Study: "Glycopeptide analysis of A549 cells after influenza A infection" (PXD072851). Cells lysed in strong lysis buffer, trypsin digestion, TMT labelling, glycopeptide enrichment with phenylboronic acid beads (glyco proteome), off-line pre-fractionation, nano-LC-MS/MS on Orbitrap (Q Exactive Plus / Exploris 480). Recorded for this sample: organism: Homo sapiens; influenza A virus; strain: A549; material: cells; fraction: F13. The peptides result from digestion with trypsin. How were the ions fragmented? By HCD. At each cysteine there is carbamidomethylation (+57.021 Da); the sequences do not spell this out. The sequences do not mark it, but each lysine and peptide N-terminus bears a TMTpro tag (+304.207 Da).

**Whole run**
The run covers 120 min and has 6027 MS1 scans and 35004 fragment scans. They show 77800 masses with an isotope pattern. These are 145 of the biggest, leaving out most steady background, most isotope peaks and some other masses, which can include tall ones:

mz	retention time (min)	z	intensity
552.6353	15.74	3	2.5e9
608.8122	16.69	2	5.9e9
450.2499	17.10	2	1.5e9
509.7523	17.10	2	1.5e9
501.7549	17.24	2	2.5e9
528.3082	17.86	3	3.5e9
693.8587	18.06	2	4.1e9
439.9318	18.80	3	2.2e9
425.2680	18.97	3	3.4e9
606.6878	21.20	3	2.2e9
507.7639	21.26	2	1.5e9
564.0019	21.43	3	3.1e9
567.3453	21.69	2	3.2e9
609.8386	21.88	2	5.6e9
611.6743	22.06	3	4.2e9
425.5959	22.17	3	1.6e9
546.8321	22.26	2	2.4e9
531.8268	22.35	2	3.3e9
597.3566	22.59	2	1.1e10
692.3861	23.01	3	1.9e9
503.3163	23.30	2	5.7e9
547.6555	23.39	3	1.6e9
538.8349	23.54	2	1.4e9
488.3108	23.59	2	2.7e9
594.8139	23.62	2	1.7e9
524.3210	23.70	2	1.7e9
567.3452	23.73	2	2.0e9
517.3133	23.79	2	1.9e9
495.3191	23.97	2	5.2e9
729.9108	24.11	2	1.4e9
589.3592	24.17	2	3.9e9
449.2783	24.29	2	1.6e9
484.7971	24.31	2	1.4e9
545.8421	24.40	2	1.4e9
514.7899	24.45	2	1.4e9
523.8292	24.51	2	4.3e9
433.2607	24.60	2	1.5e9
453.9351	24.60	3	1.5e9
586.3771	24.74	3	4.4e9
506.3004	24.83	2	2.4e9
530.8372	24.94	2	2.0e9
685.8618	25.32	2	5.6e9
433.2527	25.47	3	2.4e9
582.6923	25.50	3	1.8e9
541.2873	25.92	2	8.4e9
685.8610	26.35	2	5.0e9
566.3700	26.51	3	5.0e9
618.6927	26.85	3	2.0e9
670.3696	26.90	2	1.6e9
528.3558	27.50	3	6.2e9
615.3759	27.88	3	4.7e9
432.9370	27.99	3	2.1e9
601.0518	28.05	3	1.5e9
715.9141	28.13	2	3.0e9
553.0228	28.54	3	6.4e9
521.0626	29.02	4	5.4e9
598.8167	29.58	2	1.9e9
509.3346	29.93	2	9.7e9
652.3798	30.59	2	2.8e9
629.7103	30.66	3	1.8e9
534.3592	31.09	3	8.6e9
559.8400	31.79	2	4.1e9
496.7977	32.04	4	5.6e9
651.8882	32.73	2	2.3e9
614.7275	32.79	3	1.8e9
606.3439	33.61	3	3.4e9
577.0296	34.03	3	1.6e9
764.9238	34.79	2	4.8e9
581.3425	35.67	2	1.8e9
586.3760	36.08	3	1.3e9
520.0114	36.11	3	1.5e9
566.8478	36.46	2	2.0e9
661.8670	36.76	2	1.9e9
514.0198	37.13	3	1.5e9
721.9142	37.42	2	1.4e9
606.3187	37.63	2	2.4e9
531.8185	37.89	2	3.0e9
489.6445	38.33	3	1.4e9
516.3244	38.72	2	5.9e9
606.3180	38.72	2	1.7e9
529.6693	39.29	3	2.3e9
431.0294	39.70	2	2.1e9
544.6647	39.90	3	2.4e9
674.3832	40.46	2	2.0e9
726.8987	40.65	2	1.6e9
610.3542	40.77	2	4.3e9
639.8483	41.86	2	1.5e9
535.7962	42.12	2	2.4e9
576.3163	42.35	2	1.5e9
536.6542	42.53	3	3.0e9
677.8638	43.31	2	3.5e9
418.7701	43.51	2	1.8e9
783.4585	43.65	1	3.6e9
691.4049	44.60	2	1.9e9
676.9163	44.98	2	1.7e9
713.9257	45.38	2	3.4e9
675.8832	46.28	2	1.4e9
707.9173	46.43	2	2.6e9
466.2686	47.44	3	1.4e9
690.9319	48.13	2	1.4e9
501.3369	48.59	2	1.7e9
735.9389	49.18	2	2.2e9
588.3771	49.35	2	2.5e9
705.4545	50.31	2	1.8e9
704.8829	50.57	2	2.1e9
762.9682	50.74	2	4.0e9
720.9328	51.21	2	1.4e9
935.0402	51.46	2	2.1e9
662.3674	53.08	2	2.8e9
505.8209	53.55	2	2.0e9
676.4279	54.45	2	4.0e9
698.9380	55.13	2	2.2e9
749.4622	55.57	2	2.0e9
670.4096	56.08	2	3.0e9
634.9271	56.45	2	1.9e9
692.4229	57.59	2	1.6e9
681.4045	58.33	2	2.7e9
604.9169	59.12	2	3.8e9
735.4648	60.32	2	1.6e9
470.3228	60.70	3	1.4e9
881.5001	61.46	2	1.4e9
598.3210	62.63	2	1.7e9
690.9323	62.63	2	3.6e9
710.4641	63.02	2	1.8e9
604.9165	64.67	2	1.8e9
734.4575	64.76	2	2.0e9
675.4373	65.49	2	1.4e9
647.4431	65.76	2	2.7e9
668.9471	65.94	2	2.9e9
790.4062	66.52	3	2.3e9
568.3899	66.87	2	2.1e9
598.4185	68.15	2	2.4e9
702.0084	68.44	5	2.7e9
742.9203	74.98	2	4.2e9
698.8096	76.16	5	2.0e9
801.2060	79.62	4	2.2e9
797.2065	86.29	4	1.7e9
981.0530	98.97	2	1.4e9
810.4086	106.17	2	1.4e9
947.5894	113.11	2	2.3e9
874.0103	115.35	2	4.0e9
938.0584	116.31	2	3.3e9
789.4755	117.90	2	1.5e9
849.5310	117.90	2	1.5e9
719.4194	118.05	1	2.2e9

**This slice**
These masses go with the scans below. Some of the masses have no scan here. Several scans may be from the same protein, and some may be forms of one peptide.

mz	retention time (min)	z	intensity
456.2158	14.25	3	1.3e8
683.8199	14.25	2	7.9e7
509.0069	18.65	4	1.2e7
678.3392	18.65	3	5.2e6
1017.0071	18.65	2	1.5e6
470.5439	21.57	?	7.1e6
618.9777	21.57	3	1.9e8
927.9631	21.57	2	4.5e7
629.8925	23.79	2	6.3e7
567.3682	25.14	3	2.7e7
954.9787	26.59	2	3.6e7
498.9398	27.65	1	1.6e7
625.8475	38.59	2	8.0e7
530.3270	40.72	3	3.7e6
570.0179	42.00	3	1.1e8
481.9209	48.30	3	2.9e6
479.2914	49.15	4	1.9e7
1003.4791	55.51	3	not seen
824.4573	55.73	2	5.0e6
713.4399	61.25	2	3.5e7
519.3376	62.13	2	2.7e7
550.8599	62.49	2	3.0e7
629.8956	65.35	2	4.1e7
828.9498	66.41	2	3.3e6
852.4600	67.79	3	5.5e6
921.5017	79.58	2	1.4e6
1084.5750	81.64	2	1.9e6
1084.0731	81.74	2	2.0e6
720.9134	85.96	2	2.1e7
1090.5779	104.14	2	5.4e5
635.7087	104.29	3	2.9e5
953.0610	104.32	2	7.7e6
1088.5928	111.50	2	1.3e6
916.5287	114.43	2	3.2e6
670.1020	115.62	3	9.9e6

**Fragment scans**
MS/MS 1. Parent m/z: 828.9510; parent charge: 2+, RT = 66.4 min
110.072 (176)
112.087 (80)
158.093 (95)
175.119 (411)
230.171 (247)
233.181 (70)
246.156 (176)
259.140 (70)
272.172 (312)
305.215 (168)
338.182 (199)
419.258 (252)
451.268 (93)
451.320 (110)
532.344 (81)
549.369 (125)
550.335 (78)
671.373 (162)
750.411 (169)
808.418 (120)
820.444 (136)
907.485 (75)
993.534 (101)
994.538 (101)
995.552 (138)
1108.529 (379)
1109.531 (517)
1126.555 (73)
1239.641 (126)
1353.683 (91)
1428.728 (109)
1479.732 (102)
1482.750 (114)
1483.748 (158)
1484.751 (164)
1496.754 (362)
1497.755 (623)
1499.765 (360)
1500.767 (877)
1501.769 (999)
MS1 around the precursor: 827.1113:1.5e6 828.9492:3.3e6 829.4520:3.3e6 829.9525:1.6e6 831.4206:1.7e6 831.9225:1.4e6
Peptide candidates:
#1 NLW[+31.9898]VSGLSSTTR | 90%
Protein: Scaffold attachment factor B2 (SAFB2, Q14151)
Ion assignments: 112.087: imm R-NH3, 158.093: y(1)-NH3, 175.119: y(1), 259.140: y(2)-NH3, 305.215: intact tag, 419.258: b(1), 532.344: b(2), 750.411: b(3), 808.418: y(8), 907.485: y(9), 993.534: b(6), 994.538: b(6) M+1, 1108.529: y(10)-NH3, 1109.531: y(10)-NH3 M+1

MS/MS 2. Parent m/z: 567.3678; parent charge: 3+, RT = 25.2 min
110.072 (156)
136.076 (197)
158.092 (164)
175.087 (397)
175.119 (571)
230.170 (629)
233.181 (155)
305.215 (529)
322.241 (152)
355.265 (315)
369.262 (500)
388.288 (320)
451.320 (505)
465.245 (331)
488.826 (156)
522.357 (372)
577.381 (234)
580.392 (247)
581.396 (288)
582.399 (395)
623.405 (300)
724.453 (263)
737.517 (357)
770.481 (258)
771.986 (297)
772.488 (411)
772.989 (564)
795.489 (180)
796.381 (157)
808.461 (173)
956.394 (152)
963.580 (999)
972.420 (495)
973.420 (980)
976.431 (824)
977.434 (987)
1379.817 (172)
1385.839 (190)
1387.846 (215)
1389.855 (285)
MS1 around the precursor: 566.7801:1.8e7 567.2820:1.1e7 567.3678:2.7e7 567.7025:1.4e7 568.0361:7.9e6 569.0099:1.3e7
Peptide candidates:
#1 KPAATTAK | 99%
Protein: ATPase family AAA domain-containing protein 2 (ATAD2, Q6PL18)
Ion assignments: 305.215: intact tag, 369.262: b(1)^2, 451.320: y(1), 488.826: b(4)^2, 522.357: y(2), 623.405: y(3), 724.453: y(4), 737.517: b(1), 795.489: y(5), 963.580: y(7)

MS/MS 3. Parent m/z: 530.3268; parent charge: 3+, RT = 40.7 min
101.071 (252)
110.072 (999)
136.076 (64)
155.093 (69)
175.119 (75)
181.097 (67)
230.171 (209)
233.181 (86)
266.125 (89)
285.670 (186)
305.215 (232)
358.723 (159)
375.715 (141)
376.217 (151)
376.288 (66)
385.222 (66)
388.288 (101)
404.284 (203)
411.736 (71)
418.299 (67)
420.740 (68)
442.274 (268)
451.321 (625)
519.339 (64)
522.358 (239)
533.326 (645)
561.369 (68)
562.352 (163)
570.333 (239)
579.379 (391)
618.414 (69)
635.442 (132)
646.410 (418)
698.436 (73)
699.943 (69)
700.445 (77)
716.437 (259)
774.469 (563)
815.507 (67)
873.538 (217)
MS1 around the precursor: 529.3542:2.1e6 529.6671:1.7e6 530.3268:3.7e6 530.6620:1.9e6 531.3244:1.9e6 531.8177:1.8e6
Peptide candidates:
#1 VEIQVHQK | 99%
Protein: PHD finger protein 21A (PHF21A, Q96BD5)
Ion assignments: 101.071: imm Q, 110.072: imm H, 266.125: int. HQ, 305.215: intact tag, 358.723: y(3)^2, 376.288: a(1), 404.284: b(1), 451.321: y(1), 533.326: b(2), 561.369: y(2)-H2O, 562.352: y(2)-NH3, 579.379: y(2), 618.414: a(3), 646.410: b(3), 716.437: y(3), 774.469: b(4), 815.507: y(4), 873.538: b(5)

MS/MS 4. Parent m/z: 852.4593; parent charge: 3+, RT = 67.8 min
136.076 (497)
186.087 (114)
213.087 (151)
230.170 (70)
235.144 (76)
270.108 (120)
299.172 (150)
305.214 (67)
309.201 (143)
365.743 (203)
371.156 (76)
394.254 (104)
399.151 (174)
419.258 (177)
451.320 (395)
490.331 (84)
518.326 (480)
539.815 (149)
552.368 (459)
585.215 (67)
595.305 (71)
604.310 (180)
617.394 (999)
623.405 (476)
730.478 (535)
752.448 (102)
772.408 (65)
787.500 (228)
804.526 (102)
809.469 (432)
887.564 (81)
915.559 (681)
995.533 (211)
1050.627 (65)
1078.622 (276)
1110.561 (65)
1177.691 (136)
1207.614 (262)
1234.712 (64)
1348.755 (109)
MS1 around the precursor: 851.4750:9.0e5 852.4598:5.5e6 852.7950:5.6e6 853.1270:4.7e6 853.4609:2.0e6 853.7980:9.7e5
Peptide candidates:
#1 NVVLGQYVGNPDGEGEATK | 99%
Protein: Glucose-6-phosphate 1-dehydrogenase (G6PD, P11413)
Ion assignments: 136.076: imm Y, 186.087: int. GQ, 213.087: int. PD, 270.108: int. PDG, 299.172: int. LGQ, 305.214: intact tag, 399.151: int. PDGE, 419.258: b(1), 451.320: y(1), 490.331: a(2), 518.326: b(2), 552.368: y(2), 585.215: int. PDGEGE, 595.305: y(9)-H2O^2, 604.310: y(9)^2, 617.394: b(3), 623.405: y(3), 730.478: b(4), 752.448: y(4), 787.500: b(5), 809.469: y(5), 887.564: a(6), 915.559: b(6), 995.533: y(7), 1050.627: a(7), 1078.622: b(7), 1110.561: y(8), 1177.691: b(8), 1207.614: y(9), 1234.712: b(9), 1348.755: b(10)

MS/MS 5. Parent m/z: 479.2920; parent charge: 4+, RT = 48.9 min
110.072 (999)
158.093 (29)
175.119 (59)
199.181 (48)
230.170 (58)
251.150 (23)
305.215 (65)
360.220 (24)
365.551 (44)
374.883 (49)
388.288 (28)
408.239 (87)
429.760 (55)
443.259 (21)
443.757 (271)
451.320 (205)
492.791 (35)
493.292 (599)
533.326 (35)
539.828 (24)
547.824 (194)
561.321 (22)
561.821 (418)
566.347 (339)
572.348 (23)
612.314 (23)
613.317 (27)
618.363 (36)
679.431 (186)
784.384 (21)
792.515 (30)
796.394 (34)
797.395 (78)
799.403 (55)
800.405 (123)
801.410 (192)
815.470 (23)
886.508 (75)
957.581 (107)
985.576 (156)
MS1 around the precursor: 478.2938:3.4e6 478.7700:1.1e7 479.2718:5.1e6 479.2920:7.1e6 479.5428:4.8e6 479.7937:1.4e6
Peptide candidates:
#1 RQPEAVHLLDK | 99%
Protein: Nuclear pore complex protein Nup205 (NUP205, Q92621)
Ion assignments: 110.072: imm H, 251.150: int. HL, 305.215: intact tag, 374.883: b(7)^3, 408.239: b(4)^2, 443.757: b(5)^2, 451.320: y(1), 493.292: b(6)^2, 561.821: b(7)^2, 566.347: y(2), 572.348: b(2)-NH3, 618.363: b(8)^2, 679.431: y(3), 792.515: y(4), 815.470: b(4), 886.508: b(5), 957.581: prec^2, 985.576: b(6)

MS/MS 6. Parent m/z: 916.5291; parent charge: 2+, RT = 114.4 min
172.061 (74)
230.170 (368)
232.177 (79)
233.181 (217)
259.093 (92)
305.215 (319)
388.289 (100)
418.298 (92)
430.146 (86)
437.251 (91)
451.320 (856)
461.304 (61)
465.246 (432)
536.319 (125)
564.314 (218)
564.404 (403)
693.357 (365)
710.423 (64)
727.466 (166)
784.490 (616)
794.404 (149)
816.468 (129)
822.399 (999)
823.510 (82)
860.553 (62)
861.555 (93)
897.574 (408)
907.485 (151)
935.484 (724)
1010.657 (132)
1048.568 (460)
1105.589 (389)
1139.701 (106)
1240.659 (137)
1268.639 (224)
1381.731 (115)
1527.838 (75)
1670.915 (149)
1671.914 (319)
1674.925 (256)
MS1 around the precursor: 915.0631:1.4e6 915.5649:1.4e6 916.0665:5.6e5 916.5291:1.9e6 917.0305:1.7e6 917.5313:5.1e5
Peptide candidates:
#1 CVEEILGYLK | 99%
Protein: Huntingtin (HTT, P42858)
Ion assignments: 259.093: int. EE, 305.215: intact tag, 437.251: a(1), 451.320: y(1), 465.246: b(1), 536.319: a(2), 564.314: b(2), 564.404: y(2), 693.357: b(3), 727.466: y(3), 784.490: y(4), 794.404: a(4), 822.399: b(4), 897.574: y(5), 907.485: a(5), 935.484: b(5), 1010.657: y(6), 1048.568: b(6), 1105.589: b(7), 1139.701: y(7), 1381.731: b(9)

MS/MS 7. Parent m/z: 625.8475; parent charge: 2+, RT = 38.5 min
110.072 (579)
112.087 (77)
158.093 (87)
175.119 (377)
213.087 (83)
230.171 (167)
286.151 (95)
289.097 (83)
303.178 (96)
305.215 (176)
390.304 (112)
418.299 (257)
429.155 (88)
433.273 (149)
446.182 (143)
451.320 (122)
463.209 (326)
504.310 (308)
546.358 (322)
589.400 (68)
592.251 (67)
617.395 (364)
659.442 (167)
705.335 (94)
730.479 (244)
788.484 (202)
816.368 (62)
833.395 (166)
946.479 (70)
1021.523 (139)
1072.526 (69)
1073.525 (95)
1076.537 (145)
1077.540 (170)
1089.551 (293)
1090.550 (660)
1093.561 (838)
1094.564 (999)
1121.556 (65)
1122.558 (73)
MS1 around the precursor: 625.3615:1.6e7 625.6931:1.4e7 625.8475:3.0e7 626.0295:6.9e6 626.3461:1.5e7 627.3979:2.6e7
Peptide candidates:
#1 LQLECQR | 99%
Protein: Scaffold attachment factor B2 (SAFB2, Q14151)
Ion assignments: 112.087: imm R-NH3, 158.093: y(1)-NH3, 175.119: y(1), 286.151: y(2)-NH3, 303.178: y(2), 305.215: intact tag, 390.304: a(1), 418.299: b(1), 446.182: y(3)-NH3, 463.209: y(3), 546.358: b(2), 592.251: y(4), 659.442: b(3), 705.335: y(5), 788.484: b(4), 816.368: y(6)-NH3, 833.395: y(6)

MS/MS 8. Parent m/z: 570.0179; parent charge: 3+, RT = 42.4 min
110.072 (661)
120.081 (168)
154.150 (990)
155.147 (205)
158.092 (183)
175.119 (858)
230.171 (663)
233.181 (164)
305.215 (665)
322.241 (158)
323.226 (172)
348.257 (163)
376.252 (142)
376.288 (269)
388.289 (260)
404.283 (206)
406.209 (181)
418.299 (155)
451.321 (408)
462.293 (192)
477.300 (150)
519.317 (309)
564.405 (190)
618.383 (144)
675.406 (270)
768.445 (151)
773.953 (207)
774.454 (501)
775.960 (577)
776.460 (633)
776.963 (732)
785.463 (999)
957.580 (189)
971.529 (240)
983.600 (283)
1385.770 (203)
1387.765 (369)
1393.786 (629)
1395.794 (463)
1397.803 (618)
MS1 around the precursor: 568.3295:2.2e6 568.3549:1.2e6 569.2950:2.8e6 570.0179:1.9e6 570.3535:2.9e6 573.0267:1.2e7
Peptide candidates:
#1 KADNVVNIAR | 99%
Protein: Nuclear pore complex protein Nup205 (NUP205, Q92621)
Ion assignments: 158.092: y(1)-NH3, 175.119: y(1), 305.215: intact tag, 462.293: b(3)^2, 519.317: b(4)^2, 618.383: b(6)^2, 675.406: b(7)^2, 768.445: y(7)-NH3, 785.463: y(7), 971.529: y(9)

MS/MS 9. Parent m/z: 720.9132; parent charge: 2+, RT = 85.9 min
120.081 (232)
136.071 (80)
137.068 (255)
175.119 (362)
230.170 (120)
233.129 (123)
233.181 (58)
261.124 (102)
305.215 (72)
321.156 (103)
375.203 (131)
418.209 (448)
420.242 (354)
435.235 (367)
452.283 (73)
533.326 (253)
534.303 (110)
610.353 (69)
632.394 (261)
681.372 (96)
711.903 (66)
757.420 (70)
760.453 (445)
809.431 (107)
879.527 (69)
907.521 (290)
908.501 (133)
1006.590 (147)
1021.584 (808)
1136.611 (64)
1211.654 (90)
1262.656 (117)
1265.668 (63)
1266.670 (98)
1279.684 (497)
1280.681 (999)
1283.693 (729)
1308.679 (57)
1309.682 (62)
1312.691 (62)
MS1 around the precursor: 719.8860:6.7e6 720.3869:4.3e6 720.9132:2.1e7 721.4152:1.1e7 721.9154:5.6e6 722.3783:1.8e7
Peptide candidates:
#1 DIVQFVPYR | 99%
Protein: Copine-1 (CPNE1, Q99829)
Ion assignments: 120.081: imm F, 175.119: y(1), 233.129: int. PY-CO, 261.124: int. PY, 305.215: intact tag, 321.156: y(2)-NH3, 375.203: int. VQF, 418.209: y(3)-NH3, 420.242: b(1), 435.235: y(3), 533.326: b(2), 534.303: y(4), 632.394: b(3), 681.372: y(5), 711.903: prec-H2O^2, 760.453: b(4), 809.431: y(6), 879.527: a(5), 907.521: b(5), 908.501: y(7), 1006.590: b(6), 1021.584: y(8)

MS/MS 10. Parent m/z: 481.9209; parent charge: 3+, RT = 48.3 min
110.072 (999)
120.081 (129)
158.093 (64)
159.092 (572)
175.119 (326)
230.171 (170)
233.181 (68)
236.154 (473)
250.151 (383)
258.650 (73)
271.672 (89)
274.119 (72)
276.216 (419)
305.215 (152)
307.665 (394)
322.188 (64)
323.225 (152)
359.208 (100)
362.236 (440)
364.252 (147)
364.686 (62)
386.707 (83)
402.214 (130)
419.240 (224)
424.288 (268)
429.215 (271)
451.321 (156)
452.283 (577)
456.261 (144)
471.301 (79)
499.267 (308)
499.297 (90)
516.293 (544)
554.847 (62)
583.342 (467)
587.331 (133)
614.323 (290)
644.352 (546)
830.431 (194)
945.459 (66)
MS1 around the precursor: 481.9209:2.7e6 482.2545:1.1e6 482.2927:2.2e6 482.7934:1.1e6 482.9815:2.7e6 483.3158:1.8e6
Peptide candidates:
#1 GHDWGAPPFR | 99%
Protein: Sushi domain-containing protein 2 (SUSD2, Q9UGT4)
Ion assignments: 110.072: imm H, 120.081: imm F, 158.093: y(1)-NH3, 159.092: imm W, 175.119: y(1), 250.151: b(2)^2, 258.650: y(4)^2, 305.215: intact tag, 307.665: b(3)^2, 322.188: y(2), 362.236: b(1), 402.214: y(3)-NH3, 419.240: y(3), 429.215: b(5)^2, 471.301: a(2), 499.267: y(4)-NH3, 499.297: b(2), 516.293: y(4), 587.331: y(5), 614.323: b(3), 644.352: y(6), 830.431: y(7), 945.459: y(8)

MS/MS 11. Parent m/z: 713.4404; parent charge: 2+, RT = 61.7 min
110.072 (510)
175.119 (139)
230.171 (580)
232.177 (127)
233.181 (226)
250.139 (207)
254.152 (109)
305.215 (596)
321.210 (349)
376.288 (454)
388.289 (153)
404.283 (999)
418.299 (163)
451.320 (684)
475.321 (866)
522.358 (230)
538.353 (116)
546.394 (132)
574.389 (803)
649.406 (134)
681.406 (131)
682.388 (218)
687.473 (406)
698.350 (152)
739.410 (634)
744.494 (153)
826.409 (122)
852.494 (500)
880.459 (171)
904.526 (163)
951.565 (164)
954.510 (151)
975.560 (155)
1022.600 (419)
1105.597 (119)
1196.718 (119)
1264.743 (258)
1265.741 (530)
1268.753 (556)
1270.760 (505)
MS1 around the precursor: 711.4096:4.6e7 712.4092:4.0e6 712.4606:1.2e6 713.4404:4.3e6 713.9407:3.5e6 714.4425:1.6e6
Peptide candidates:
#1 VAVLGCAK | 99%
Protein: AP-4 complex subunit beta-1 (AP4B1, Q9Y6B7)
Ion assignments: 305.215: intact tag, 376.288: a(1), 404.283: b(1), 451.320: y(1), 475.321: b(2), 522.358: y(2), 546.394: a(3), 574.389: b(3), 682.388: y(3), 687.473: b(4), 739.410: y(4), 744.494: b(5), 852.494: y(5), 904.526: b(6), 951.565: y(6), 975.560: b(7), 1022.600: y(7)

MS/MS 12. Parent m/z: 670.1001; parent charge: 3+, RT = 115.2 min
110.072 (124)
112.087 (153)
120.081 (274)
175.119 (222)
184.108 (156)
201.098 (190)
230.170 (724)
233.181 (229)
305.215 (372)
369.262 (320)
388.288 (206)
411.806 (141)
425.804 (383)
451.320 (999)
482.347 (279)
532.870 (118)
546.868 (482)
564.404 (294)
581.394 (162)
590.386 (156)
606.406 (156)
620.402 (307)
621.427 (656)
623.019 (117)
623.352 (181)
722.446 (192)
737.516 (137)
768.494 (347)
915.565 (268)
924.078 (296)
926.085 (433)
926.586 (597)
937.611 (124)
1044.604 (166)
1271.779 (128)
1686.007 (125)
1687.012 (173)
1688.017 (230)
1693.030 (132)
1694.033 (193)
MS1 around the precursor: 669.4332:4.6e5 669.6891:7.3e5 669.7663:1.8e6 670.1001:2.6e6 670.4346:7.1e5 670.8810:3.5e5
Peptide candidates:
#1 KILEVHIDK with an M+1 precursor | 60%
#2 KILEVHDIK with an M+1 precursor | 25%
#3 KIIEVHVEK with an M+1 precursor | 10%
Protein: DnaJ homolog subfamily A member 1 (DNAJA1, P31689), if the peptide is right
Ion assignments, taking the likeliest candidate: 110.072: imm H, 305.215: intact tag, 369.262: b(1)^2, 425.804: b(2)^2, 451.320: y(1), 482.347: b(3)^2, 546.868: b(4)^2, 737.516: b(1), 915.565: y(5), 1044.604: y(6)

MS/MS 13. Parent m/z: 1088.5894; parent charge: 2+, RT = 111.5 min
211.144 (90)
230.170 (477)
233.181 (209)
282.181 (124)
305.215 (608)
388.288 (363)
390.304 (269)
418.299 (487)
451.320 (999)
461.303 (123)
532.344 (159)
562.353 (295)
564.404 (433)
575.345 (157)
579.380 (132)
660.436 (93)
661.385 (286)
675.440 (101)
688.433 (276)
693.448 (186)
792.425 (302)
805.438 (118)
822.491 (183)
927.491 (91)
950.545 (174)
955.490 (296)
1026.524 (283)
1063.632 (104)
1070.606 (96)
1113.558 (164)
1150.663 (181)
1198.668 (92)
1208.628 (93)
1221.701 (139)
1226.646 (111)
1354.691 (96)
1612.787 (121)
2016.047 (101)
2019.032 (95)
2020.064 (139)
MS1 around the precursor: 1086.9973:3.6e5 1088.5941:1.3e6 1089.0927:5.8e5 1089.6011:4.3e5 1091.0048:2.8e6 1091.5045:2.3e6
Peptide candidates:
#1 INEMYASLQEELK | 90%
Protein: BRCA1-A complex subunit Abraxas 1 (ABRAXAS1, Q6UWZ7)
Ion assignments: 305.215: intact tag, 390.304: a(1), 418.299: b(1), 451.320: y(1), 532.344: b(2), 564.404: y(2), 661.385: b(3), 675.440: y(3)-H2O, 693.448: y(3), 792.425: b(4), 822.491: y(4), 927.491: a(5), 950.545: y(5), 955.490: b(5), 1026.524: b(6), 1063.632: y(6), 1113.558: b(7), 1150.663: y(7), 1208.628: b(8)-H2O, 1221.701: y(8), 1226.646: b(8), 1354.691: b(9), 1612.787: b(11)

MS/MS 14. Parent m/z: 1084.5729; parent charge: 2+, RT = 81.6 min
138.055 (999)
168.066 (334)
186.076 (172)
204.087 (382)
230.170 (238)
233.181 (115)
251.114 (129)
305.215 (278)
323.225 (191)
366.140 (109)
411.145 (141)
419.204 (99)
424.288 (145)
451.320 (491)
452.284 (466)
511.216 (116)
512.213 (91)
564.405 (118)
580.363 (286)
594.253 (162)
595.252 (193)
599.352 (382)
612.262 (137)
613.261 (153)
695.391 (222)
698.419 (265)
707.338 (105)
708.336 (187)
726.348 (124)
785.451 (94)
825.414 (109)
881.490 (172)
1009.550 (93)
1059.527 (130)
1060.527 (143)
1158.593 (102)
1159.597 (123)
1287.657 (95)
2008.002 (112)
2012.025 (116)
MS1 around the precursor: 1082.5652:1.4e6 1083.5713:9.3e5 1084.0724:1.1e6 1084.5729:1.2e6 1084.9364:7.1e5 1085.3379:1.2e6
Peptide candidates:
#1 FFVSCNVQSVDEK with an M+1 precursor | 99%
Protein: Acyl-coenzyme A thioesterase THEM4 (THEM4, Q5T1C6)
Ion assignments: 305.215: intact tag, 424.288: a(1), 451.320: y(1), 452.284: b(1), 580.363: y(2), 599.352: b(2), 695.391: y(3), 698.419: b(3), 785.451: b(4), 881.490: y(5), 1009.550: y(6), 1059.527: b(6), 1060.527: b(6) M+1, 1158.593: b(7), 1159.597: b(7) M+1

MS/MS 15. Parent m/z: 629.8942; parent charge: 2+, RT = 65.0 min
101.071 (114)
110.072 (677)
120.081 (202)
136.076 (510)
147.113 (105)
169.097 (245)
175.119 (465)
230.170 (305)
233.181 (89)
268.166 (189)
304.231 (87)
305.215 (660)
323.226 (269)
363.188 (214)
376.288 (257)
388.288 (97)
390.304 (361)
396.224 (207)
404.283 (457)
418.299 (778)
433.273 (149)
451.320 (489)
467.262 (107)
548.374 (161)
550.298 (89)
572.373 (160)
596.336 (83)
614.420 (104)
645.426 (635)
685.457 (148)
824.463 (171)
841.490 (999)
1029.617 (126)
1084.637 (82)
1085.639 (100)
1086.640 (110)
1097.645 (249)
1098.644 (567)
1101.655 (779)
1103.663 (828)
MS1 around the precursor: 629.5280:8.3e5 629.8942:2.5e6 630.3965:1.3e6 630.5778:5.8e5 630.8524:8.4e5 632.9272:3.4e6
Peptide candidates:
#1 LPGLQATVR | 99%
Protein: Nuclear pore complex protein Nup205 (NUP205, Q92621)
Ion assignments: 101.071: imm Q, 175.119: y(1), 268.166: int. PGL, 305.215: intact tag, 390.304: a(1), 396.224: int. PGLQ, 418.299: b(1), 467.262: int. PGLQA, 572.373: b(3), 685.457: b(4), 824.463: y(8)-NH3, 841.490: y(8)

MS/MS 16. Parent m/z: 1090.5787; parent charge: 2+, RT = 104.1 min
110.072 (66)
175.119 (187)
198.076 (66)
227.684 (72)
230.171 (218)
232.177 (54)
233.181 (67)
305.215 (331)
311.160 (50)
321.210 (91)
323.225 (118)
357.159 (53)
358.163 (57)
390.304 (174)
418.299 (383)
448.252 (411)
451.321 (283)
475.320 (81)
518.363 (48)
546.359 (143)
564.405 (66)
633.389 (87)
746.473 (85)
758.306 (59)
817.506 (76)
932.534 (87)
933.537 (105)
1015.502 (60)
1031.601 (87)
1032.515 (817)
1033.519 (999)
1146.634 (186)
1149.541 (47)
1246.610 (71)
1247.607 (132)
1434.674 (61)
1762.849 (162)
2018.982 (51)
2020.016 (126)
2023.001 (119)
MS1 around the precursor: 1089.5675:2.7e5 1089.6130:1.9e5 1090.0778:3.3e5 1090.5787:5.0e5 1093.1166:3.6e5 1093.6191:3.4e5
Peptide candidates:
#1 IGASLADVDPMQLDSSVR with an M+2 precursor | 99%
Protein: ATPase family AAA domain-containing protein 2 (ATAD2, Q6PL18)
Ion assignments: 175.119: y(1), 305.215: intact tag, 357.159: int. PMQ, 390.304: a(1), 418.299: b(1), 448.252: y(4), 475.320: b(2), 518.363: a(3), 546.359: b(3), 633.389: b(4), 746.473: b(5), 817.506: b(6), 932.534: b(7), 933.537: b(7) M+1, 1031.601: b(8), 1032.515: y(9), 1033.519: y(9) M+1, 1146.634: b(9), 1246.610: y(11), 1247.607: y(11) M+1

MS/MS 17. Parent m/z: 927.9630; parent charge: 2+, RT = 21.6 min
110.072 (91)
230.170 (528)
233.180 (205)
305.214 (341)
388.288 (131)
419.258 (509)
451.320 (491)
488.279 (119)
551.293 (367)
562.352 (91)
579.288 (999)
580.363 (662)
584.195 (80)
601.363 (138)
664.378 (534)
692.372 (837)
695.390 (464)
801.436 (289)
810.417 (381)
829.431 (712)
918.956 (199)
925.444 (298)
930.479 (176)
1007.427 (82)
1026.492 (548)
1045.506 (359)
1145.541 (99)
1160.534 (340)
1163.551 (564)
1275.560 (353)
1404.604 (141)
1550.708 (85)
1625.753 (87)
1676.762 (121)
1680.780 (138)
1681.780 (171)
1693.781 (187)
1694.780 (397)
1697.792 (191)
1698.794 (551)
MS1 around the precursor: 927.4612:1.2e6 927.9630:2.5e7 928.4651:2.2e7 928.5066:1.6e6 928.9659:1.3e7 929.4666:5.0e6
Peptide candidates:
#1 NCIHTDDDEK | 99%
Protein: Sulfide:quinone oxidoreductase, mitochondrial (SQOR, Q9Y6N5)
Ion assignments: 110.072: imm H, 305.214: intact tag, 419.258: b(1), 451.320: y(1), 551.293: a(2), 562.352: y(2)-H2O, 579.288: b(2), 580.363: y(2), 664.378: a(3), 692.372: b(3), 695.390: y(3), 801.436: a(4), 810.417: y(4), 829.431: b(4), 918.956: prec-H2O^2, 925.444: y(5), 930.479: b(5), 1026.492: y(6), 1045.506: b(6), 1145.541: y(7)-H2O, 1160.534: b(7), 1163.551: y(7), 1275.560: b(8), 1404.604: b(9)

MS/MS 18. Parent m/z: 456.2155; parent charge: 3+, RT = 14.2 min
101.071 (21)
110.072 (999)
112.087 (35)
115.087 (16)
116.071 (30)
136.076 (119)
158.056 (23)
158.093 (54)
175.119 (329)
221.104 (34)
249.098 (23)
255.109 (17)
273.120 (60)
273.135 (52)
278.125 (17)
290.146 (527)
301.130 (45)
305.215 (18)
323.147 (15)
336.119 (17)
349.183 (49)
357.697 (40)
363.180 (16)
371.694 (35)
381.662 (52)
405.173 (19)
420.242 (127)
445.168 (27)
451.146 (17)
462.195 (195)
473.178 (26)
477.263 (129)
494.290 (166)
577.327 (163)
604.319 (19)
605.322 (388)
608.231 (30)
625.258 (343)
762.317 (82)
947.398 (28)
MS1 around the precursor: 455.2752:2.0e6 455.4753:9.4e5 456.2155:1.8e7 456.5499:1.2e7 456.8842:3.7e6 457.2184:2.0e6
Peptide candidates:
#1 DGQHYGDDR | 99%
Protein: Scaffold attachment factor B2 (SAFB2, Q14151)
Ion assignments: 101.071: imm Q, 110.072: imm H, 112.087: imm R-NH3, 136.076: imm Y, 158.093: y(1)-NH3, 175.119: y(1), 273.120: y(2)-NH3, 273.135: int. HY-CO, 290.146: y(2), 301.130: int. HY, 305.215: intact tag, 323.147: int. GQH, 336.119: int. YGD, 363.180: b(4)-NH3^2, 371.694: b(4)^2, 381.662: y(6)^2, 405.173: y(3), 420.242: b(1), 445.168: y(4)-NH3, 451.146: int. YGDD, 462.195: y(4), 473.178: int. HYGD, 477.263: b(2), 577.327: a(3), 605.322: b(3), 608.231: y(5)-NH3, 625.258: y(5), 762.317: y(6), 947.398: y(8)

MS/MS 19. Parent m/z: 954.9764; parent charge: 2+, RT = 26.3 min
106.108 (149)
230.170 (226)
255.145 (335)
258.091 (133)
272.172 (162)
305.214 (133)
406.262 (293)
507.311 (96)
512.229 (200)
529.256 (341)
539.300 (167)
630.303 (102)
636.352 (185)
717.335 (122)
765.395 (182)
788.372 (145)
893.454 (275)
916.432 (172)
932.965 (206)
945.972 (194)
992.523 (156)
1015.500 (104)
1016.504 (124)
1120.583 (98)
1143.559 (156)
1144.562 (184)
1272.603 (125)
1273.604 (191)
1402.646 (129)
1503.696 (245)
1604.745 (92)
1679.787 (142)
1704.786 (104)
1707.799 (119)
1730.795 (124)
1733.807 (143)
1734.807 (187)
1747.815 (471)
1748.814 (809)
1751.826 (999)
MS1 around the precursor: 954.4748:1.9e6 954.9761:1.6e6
Peptide candidates:
#1 TTEEQVQASTPCPR with an M+1 precursor | 99%
Protein: Ribosome biogenesis protein BOP1 (BOP1, Q14137)
Ion assignments: 255.145: y(2)-NH3, 258.091: int. PC, 272.172: y(2), 305.214: intact tag, 406.262: b(1), 507.311: b(2), 512.229: y(4)-NH3, 529.256: y(4), 630.303: y(5), 636.352: b(3), 717.335: y(6), 765.395: b(4), 788.372: y(7), 893.454: b(5), 916.432: y(8), 945.972: prec-NH3^2, 992.523: b(6), 1015.500: y(9), 1016.504: y(9) M+1, 1120.583: b(7), 1143.559: y(10), 1144.562: y(10) M+1, 1272.603: y(11), 1273.604: y(11) M+1

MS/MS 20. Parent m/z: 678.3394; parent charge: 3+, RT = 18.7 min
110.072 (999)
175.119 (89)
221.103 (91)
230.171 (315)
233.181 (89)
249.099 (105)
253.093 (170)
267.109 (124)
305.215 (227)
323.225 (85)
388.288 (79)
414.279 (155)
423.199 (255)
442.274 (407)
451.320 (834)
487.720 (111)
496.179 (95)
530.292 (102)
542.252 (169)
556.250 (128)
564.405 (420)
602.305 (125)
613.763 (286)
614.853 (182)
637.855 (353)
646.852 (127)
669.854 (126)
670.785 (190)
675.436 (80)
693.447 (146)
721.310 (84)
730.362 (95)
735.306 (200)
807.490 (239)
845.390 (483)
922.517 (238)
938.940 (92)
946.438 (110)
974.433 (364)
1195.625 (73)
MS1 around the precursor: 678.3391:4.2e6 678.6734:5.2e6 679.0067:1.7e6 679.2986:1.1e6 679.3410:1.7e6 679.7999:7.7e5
Peptide candidates:
#1 HCQDEHDNEIK | 99%
Protein: E3 SUMO-protein ligase ZNF451 (ZNF451, Q9Y4E5)
Ion assignments: 110.072: imm H, 249.099: int. EH-H2O, 253.093: int. HD, 267.109: int. EH, 305.215: intact tag, 414.279: a(1), 423.199: b(4)^2, 442.274: b(1), 451.320: y(1), 487.720: b(5)^2, 496.179: int. EHDN, 530.292: y(6)^2, 556.250: b(6)^2, 564.405: y(2), 602.305: b(2), 613.763: b(7)^2, 670.785: b(8)^2, 675.436: y(3)-H2O, 693.447: y(3), 730.362: b(3), 735.306: b(9)^2, 807.490: y(4), 845.390: b(4), 922.517: y(5), 946.438: a(5), 974.433: b(5)

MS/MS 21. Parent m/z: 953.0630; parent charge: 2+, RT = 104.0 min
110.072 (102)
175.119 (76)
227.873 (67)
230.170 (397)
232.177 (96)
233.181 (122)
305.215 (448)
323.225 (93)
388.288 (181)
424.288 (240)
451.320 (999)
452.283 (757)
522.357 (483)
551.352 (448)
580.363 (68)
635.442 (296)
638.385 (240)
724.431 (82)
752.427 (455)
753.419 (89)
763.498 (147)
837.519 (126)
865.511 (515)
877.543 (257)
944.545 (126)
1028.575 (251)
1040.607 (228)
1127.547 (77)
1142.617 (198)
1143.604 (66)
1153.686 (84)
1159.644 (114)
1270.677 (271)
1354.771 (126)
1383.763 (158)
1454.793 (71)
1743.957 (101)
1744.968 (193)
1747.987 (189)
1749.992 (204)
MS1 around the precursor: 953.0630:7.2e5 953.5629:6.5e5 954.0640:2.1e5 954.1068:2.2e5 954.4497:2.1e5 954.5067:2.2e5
Peptide candidates:
#1 FVSNLYNQLAK | 99%
Protein: Rho GTPase-activating protein 35 (ARHGAP35, Q9NRY4)
Ion assignments: 305.215: intact tag, 424.288: a(1), 451.320: y(1), 452.283: b(1), 522.357: y(2), 551.352: b(2), 635.442: y(3), 638.385: b(3), 724.431: a(4), 752.427: b(4), 763.498: y(4), 837.519: a(5), 865.511: b(5), 877.543: y(5), 944.545: prec-NH3^2, 1028.575: b(6), 1040.607: y(6), 1142.617: b(7), 1153.686: y(7), 1270.677: b(8), 1354.771: y(9), 1383.763: b(9), 1454.793: b(10)

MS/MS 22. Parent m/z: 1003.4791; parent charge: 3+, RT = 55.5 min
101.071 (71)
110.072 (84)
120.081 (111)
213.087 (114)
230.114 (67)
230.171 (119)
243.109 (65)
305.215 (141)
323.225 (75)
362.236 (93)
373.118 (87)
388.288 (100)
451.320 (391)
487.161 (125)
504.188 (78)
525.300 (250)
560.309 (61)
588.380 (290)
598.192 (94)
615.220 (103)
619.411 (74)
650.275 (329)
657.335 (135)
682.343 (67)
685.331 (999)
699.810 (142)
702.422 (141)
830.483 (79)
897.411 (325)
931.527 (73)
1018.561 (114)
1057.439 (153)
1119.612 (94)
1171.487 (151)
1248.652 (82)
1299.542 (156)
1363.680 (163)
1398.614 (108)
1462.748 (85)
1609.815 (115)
Peptide candidates:
#1 GYCPDCNQVFVDETSTQNHK with an M+1 precursor | 99%
Protein: E3 SUMO-protein ligase ZNF451 (ZNF451, Q9Y4E5)
Ion assignments: 101.071: imm Q, 110.072: imm H, 120.081: imm F, 213.087: int. PD, 230.114: int. TQ, 243.109: int. NQ, 305.215: intact tag, 362.236: b(1), 373.118: int. CPD, 451.320: y(1), 487.161: int. PDCN, 525.300: b(2), 560.309: y(7)^2, 588.380: y(2), 615.220: int. PDCNQ, 657.335: a(3), 682.343: y(9)^2, 685.331: b(3), 702.422: y(3), 830.483: y(4), 897.411: b(5), 931.527: y(5), 1018.561: y(6), 1057.439: b(6), 1119.612: y(7), 1171.487: b(7), 1248.652: y(8), 1299.542: b(8), 1363.680: y(9), 1398.614: b(9), 1462.748: y(10), 1609.815: y(11)

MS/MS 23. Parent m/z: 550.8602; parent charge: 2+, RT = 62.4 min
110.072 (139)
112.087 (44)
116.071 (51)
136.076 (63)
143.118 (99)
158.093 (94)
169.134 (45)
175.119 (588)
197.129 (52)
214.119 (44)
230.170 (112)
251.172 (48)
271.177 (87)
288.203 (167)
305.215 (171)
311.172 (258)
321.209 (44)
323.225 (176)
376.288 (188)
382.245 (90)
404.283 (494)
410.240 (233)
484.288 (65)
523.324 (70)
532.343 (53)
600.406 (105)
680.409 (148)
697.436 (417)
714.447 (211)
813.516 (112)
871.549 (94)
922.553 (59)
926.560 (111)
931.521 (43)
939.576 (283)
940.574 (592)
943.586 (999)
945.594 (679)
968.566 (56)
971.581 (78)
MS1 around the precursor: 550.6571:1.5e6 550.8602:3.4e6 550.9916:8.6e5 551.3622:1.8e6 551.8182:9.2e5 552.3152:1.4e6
Peptide candidates:
#1 VPVNVLR | 98%
Protein: Ras GTPase-activating protein 2 (RASA2, Q15283)
Ion assignments: 112.087: imm R-NH3, 158.093: y(1)-NH3, 175.119: y(1), 271.177: y(2)-NH3, 288.203: y(2), 305.215: intact tag, 311.172: int. PVN, 376.288: a(1), 404.283: b(1), 410.240: int. PVNV, 484.288: y(4)-NH3, 523.324: int. PVNVL, 600.406: b(3), 680.409: y(6)-NH3, 697.436: y(6), 714.447: b(4), 813.516: b(5)

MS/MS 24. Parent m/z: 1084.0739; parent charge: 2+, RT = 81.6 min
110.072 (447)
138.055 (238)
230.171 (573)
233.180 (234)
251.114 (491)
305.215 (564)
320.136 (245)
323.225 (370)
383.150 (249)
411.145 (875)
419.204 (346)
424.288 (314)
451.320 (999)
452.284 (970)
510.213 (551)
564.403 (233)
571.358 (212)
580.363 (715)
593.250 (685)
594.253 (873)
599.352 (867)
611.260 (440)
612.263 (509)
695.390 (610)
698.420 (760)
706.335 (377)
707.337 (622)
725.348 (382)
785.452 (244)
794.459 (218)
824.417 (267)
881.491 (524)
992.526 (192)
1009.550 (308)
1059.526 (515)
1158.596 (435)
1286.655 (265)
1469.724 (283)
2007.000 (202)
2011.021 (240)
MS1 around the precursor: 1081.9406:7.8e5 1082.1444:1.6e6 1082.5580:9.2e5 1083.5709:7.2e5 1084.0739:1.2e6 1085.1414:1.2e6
Peptide candidates:
#1 FFVSCNVQSVDEK | 99%
Protein: Acyl-coenzyme A thioesterase THEM4 (THEM4, Q5T1C6)
Ion assignments: 305.215: intact tag, 424.288: a(1), 451.320: y(1), 452.284: b(1), 571.358: a(2), 580.363: y(2), 599.352: b(2), 695.390: y(3), 698.420: b(3), 785.452: b(4), 794.459: y(4), 881.491: y(5), 992.526: y(6)-NH3, 1009.550: y(6), 1059.526: b(6), 1158.596: b(7), 1286.655: b(8), 1469.724: y(10)

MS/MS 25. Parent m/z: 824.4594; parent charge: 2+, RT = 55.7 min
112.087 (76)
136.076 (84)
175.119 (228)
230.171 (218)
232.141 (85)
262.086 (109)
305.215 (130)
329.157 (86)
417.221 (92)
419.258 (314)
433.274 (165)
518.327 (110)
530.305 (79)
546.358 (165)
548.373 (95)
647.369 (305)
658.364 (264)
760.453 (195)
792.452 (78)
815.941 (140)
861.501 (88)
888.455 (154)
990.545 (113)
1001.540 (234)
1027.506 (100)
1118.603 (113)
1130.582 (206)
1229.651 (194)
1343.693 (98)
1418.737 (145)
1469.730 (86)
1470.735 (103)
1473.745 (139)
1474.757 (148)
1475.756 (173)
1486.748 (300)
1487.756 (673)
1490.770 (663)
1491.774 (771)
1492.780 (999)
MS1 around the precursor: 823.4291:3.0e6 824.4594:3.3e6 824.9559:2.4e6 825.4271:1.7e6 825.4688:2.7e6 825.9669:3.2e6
Peptide candidates:
#1 NVEITEQLANGR | 90%
Protein: ATPase family AAA domain-containing protein 2 (ATAD2, Q6PL18)
Ion assignments: 112.087: imm R-NH3, 175.119: y(1), 232.141: y(2), 305.215: intact tag, 329.157: y(3)-NH3, 417.221: y(4), 419.258: b(1), 518.327: b(2), 530.305: y(5), 647.369: b(3), 658.364: y(6), 760.453: b(4), 815.941: prec-NH3^2, 861.501: b(5), 888.455: y(8), 990.545: b(6), 1001.540: y(9), 1118.603: b(7), 1130.582: y(10), 1229.651: y(11)

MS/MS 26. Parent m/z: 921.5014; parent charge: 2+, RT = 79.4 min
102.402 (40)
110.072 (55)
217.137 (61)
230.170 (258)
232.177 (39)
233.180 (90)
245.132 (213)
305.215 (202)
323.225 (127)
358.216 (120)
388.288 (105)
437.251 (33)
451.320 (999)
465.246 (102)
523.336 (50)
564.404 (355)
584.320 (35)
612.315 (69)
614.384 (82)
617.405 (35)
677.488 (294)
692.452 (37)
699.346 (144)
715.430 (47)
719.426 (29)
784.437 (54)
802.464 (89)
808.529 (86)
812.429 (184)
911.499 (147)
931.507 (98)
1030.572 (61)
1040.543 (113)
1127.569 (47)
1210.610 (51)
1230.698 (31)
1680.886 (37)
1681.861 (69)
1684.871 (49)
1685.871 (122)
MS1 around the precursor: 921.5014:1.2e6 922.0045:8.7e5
Peptide candidates:
#1 CFSLVESTYK | 99%
Protein: N-acetylglucosamine-1-phosphotransferase subunit gamma (GNPTG, Q9UJJ9)
Ion assignments: 305.215: intact tag, 437.251: a(1), 451.320: y(1), 465.246: b(1), 584.320: a(2), 612.315: b(2), 614.384: y(2), 699.346: b(3), 715.430: y(3), 784.437: a(4), 802.464: y(4), 812.429: b(4), 911.499: b(5), 931.507: y(5), 1030.572: y(6), 1040.543: b(6), 1127.569: b(7), 1210.610: b(8)-H2O, 1230.698: y(8)

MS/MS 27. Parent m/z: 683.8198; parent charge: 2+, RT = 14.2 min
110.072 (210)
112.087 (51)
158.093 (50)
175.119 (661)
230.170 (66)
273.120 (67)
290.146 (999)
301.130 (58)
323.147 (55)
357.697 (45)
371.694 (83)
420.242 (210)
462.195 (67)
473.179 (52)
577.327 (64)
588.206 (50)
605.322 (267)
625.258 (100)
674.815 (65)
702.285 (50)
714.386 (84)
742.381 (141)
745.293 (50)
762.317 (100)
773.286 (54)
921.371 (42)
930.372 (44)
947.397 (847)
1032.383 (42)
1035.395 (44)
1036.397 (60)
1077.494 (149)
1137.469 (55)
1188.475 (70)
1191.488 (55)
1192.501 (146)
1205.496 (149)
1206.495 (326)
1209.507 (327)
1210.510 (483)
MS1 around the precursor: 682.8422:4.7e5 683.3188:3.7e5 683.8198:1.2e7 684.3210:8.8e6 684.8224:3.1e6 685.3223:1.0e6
Same neutral mass as scan 18, in a different charge state and at about the same time. The peaks in common include scan 18's b(3), b(4)^2, y(1), y(2), y(4), y(5), y(6) and y(8).
Peptide candidates:
#1 DGQHYGDDR | 99%
Protein: Scaffold attachment factor B2 (SAFB2, Q14151)
Ion assignments: 110.072: imm H, 112.087: imm R-NH3, 158.093: y(1)-NH3, 175.119: y(1), 273.120: y(2)-NH3, 290.146: y(2), 301.130: int. HY, 323.147: int. GQH, 371.694: b(4)^2, 420.242: b(1), 462.195: y(4), 473.179: int. HYGD, 577.327: a(3), 605.322: b(3), 625.258: y(5), 674.815: prec-H2O^2, 714.386: a(4), 742.381: b(4), 745.293: y(6)-NH3, 762.317: y(6), 930.372: y(8)-NH3, 947.397: y(8), 1077.494: b(7)

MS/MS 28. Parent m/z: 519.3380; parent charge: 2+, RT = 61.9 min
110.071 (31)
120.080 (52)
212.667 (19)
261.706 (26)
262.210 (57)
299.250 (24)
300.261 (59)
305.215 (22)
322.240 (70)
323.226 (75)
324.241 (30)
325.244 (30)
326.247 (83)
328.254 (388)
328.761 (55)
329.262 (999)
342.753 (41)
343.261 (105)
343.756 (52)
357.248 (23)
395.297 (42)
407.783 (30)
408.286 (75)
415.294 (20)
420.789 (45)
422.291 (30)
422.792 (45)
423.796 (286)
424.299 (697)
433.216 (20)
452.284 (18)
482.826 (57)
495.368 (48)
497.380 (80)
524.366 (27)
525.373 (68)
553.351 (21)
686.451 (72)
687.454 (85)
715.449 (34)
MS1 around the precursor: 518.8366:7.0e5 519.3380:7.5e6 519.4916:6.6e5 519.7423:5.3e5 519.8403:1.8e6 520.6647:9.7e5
Peptide candidates: not identified

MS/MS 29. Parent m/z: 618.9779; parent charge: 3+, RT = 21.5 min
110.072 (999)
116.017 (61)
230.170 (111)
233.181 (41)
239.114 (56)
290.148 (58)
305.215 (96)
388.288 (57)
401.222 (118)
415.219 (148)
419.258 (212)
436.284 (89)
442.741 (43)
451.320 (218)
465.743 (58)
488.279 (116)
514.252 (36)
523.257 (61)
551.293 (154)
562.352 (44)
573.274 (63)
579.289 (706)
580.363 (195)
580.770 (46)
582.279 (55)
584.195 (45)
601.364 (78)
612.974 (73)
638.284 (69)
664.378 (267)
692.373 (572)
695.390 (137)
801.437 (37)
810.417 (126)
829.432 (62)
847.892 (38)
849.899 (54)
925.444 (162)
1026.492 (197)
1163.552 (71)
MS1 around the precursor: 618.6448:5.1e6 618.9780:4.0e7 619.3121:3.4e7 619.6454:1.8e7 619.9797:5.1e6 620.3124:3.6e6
Same neutral mass as scan 17, at another charge and at about the same time. The peaks in common include scan 17's b(4), y(1), y(2), y(3), y(4), y(5), y(6) and y(7).
Peptide candidates:
#1 NCIHTDDDEK | 99%
Protein: Sulfide:quinone oxidoreductase, mitochondrial (SQOR, Q9Y6N5)
Ion assignments: 110.072: imm H, 239.114: int. HT, 305.215: intact tag, 415.219: b(4)^2, 419.258: b(1), 451.320: y(1), 465.743: b(5)^2, 514.252: b(6)-H2O^2, 523.257: b(6)^2, 551.293: a(2), 562.352: y(2)-H2O, 573.274: y(7)-H2O^2, 579.289: b(2), 580.363: y(2), 580.770: b(7)^2, 582.279: y(7)^2, 612.974: prec-H2O^3, 638.284: b(8)^2, 664.378: a(3), 692.373: b(3), 695.390: y(3), 801.437: a(4), 810.417: y(4), 829.432: b(4), 925.444: y(5), 1026.492: y(6), 1163.552: y(7)

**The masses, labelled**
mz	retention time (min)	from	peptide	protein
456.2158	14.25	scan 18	DGQHYGDDR	SAFB2
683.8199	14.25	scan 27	DGQHYGDDR	SAFB2
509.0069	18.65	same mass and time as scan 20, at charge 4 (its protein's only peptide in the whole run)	HCQDEHDNEIK	ZNF451 (rests on one peptide)
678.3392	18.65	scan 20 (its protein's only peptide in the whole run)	HCQDEHDNEIK	ZNF451 (rests on one peptide)
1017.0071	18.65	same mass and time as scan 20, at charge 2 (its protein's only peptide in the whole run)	HCQDEHDNEIK	ZNF451 (rests on one peptide)
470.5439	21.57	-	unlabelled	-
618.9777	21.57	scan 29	NCIHTDDDEK	SQOR
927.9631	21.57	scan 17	NCIHTDDDEK	SQOR
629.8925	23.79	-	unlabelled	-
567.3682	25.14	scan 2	KPAATTAK	ATAD2
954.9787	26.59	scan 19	TTEEQVQASTPCPR with an M+1 precursor	BOP1
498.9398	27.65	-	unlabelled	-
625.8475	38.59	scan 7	LQLECQR	SAFB2
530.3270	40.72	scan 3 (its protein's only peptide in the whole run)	VEIQVHQK	PHF21A (rests on one peptide)
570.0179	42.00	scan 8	KADNVVNIAR	NUP205
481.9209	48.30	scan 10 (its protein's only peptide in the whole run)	GHDWGAPPFR	SUSD2 (rests on one peptide)
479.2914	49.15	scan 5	RQPEAVHLLDK	NUP205
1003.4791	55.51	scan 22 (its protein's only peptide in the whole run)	GYCPDCNQVFVDETSTQNHK with an M+1 precursor	ZNF451 (rests on one peptide)
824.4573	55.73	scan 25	NVEITEQLANGR	ATAD2
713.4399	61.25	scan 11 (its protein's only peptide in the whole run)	VAVLGCAK	AP4B1 (rests on one peptide)
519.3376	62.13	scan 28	unlabelled	-
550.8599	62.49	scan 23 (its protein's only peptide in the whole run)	VPVNVLR	RASA2 (rests on one peptide)
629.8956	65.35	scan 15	LPGLQATVR	NUP205
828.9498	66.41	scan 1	NLW[+31.9898]VSGLSSTTR	SAFB2
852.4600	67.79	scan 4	NVVLGQYVGNPDGEGEATK	G6PD
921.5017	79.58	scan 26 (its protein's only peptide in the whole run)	CFSLVESTYK	GNPTG (rests on one peptide)
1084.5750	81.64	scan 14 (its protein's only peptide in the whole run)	FFVSCNVQSVDEK with an M+1 precursor	THEM4 (rests on one peptide)
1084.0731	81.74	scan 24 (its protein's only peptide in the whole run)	FFVSCNVQSVDEK	THEM4 (rests on one peptide)
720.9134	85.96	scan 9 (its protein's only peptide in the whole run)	DIVQFVPYR	CPNE1 (rests on one peptide)
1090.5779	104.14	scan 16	IGASLADVDPMQLDSSVR with an M+2 precursor	ATAD2
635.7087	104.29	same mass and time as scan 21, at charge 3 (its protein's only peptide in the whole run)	FVSNLYNQLAK	ARHGAP35 (rests on one peptide)
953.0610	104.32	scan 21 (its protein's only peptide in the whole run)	FVSNLYNQLAK	ARHGAP35 (rests on one peptide)
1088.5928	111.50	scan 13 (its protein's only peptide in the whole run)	INEMYASLQEELK	ABRAXAS1 (rests on one peptide)
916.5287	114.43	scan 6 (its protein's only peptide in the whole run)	CVEEILGYLK	HTT (rests on one peptide)
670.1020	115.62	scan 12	KILEVHIDK with an M+1 precursor (uncertain)	DNAJA1, if the peptide is right

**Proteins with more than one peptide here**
- Scans 1, 7, 18 and 27: 3 peptides of Scaffold attachment factor B2 (SAFB2, Q14151). These scans cover residues 408-419, 668-674 and 796-804 of its 953 residues.
- Scans 2, 16 and 25: 3 peptides of ATPase family AAA domain-containing protein 2 (ATAD2, Q6PL18). These scans cover residues 48-55, 92-103 and 407-424 of its 1390 residues.
- Scans 5, 8 and 15: 3 peptides of Nuclear pore complex protein Nup205 (NUP205, Q92621). These scans cover residues 31-41, 322-330 and 892-901 of its 2012 residues.
- Scans 20 and 22: 2 peptides of E3 SUMO-protein ligase ZNF451 (ZNF451, Q9Y4E5). These scans cover residues 362-381 and 654-664 of its 1061 residues.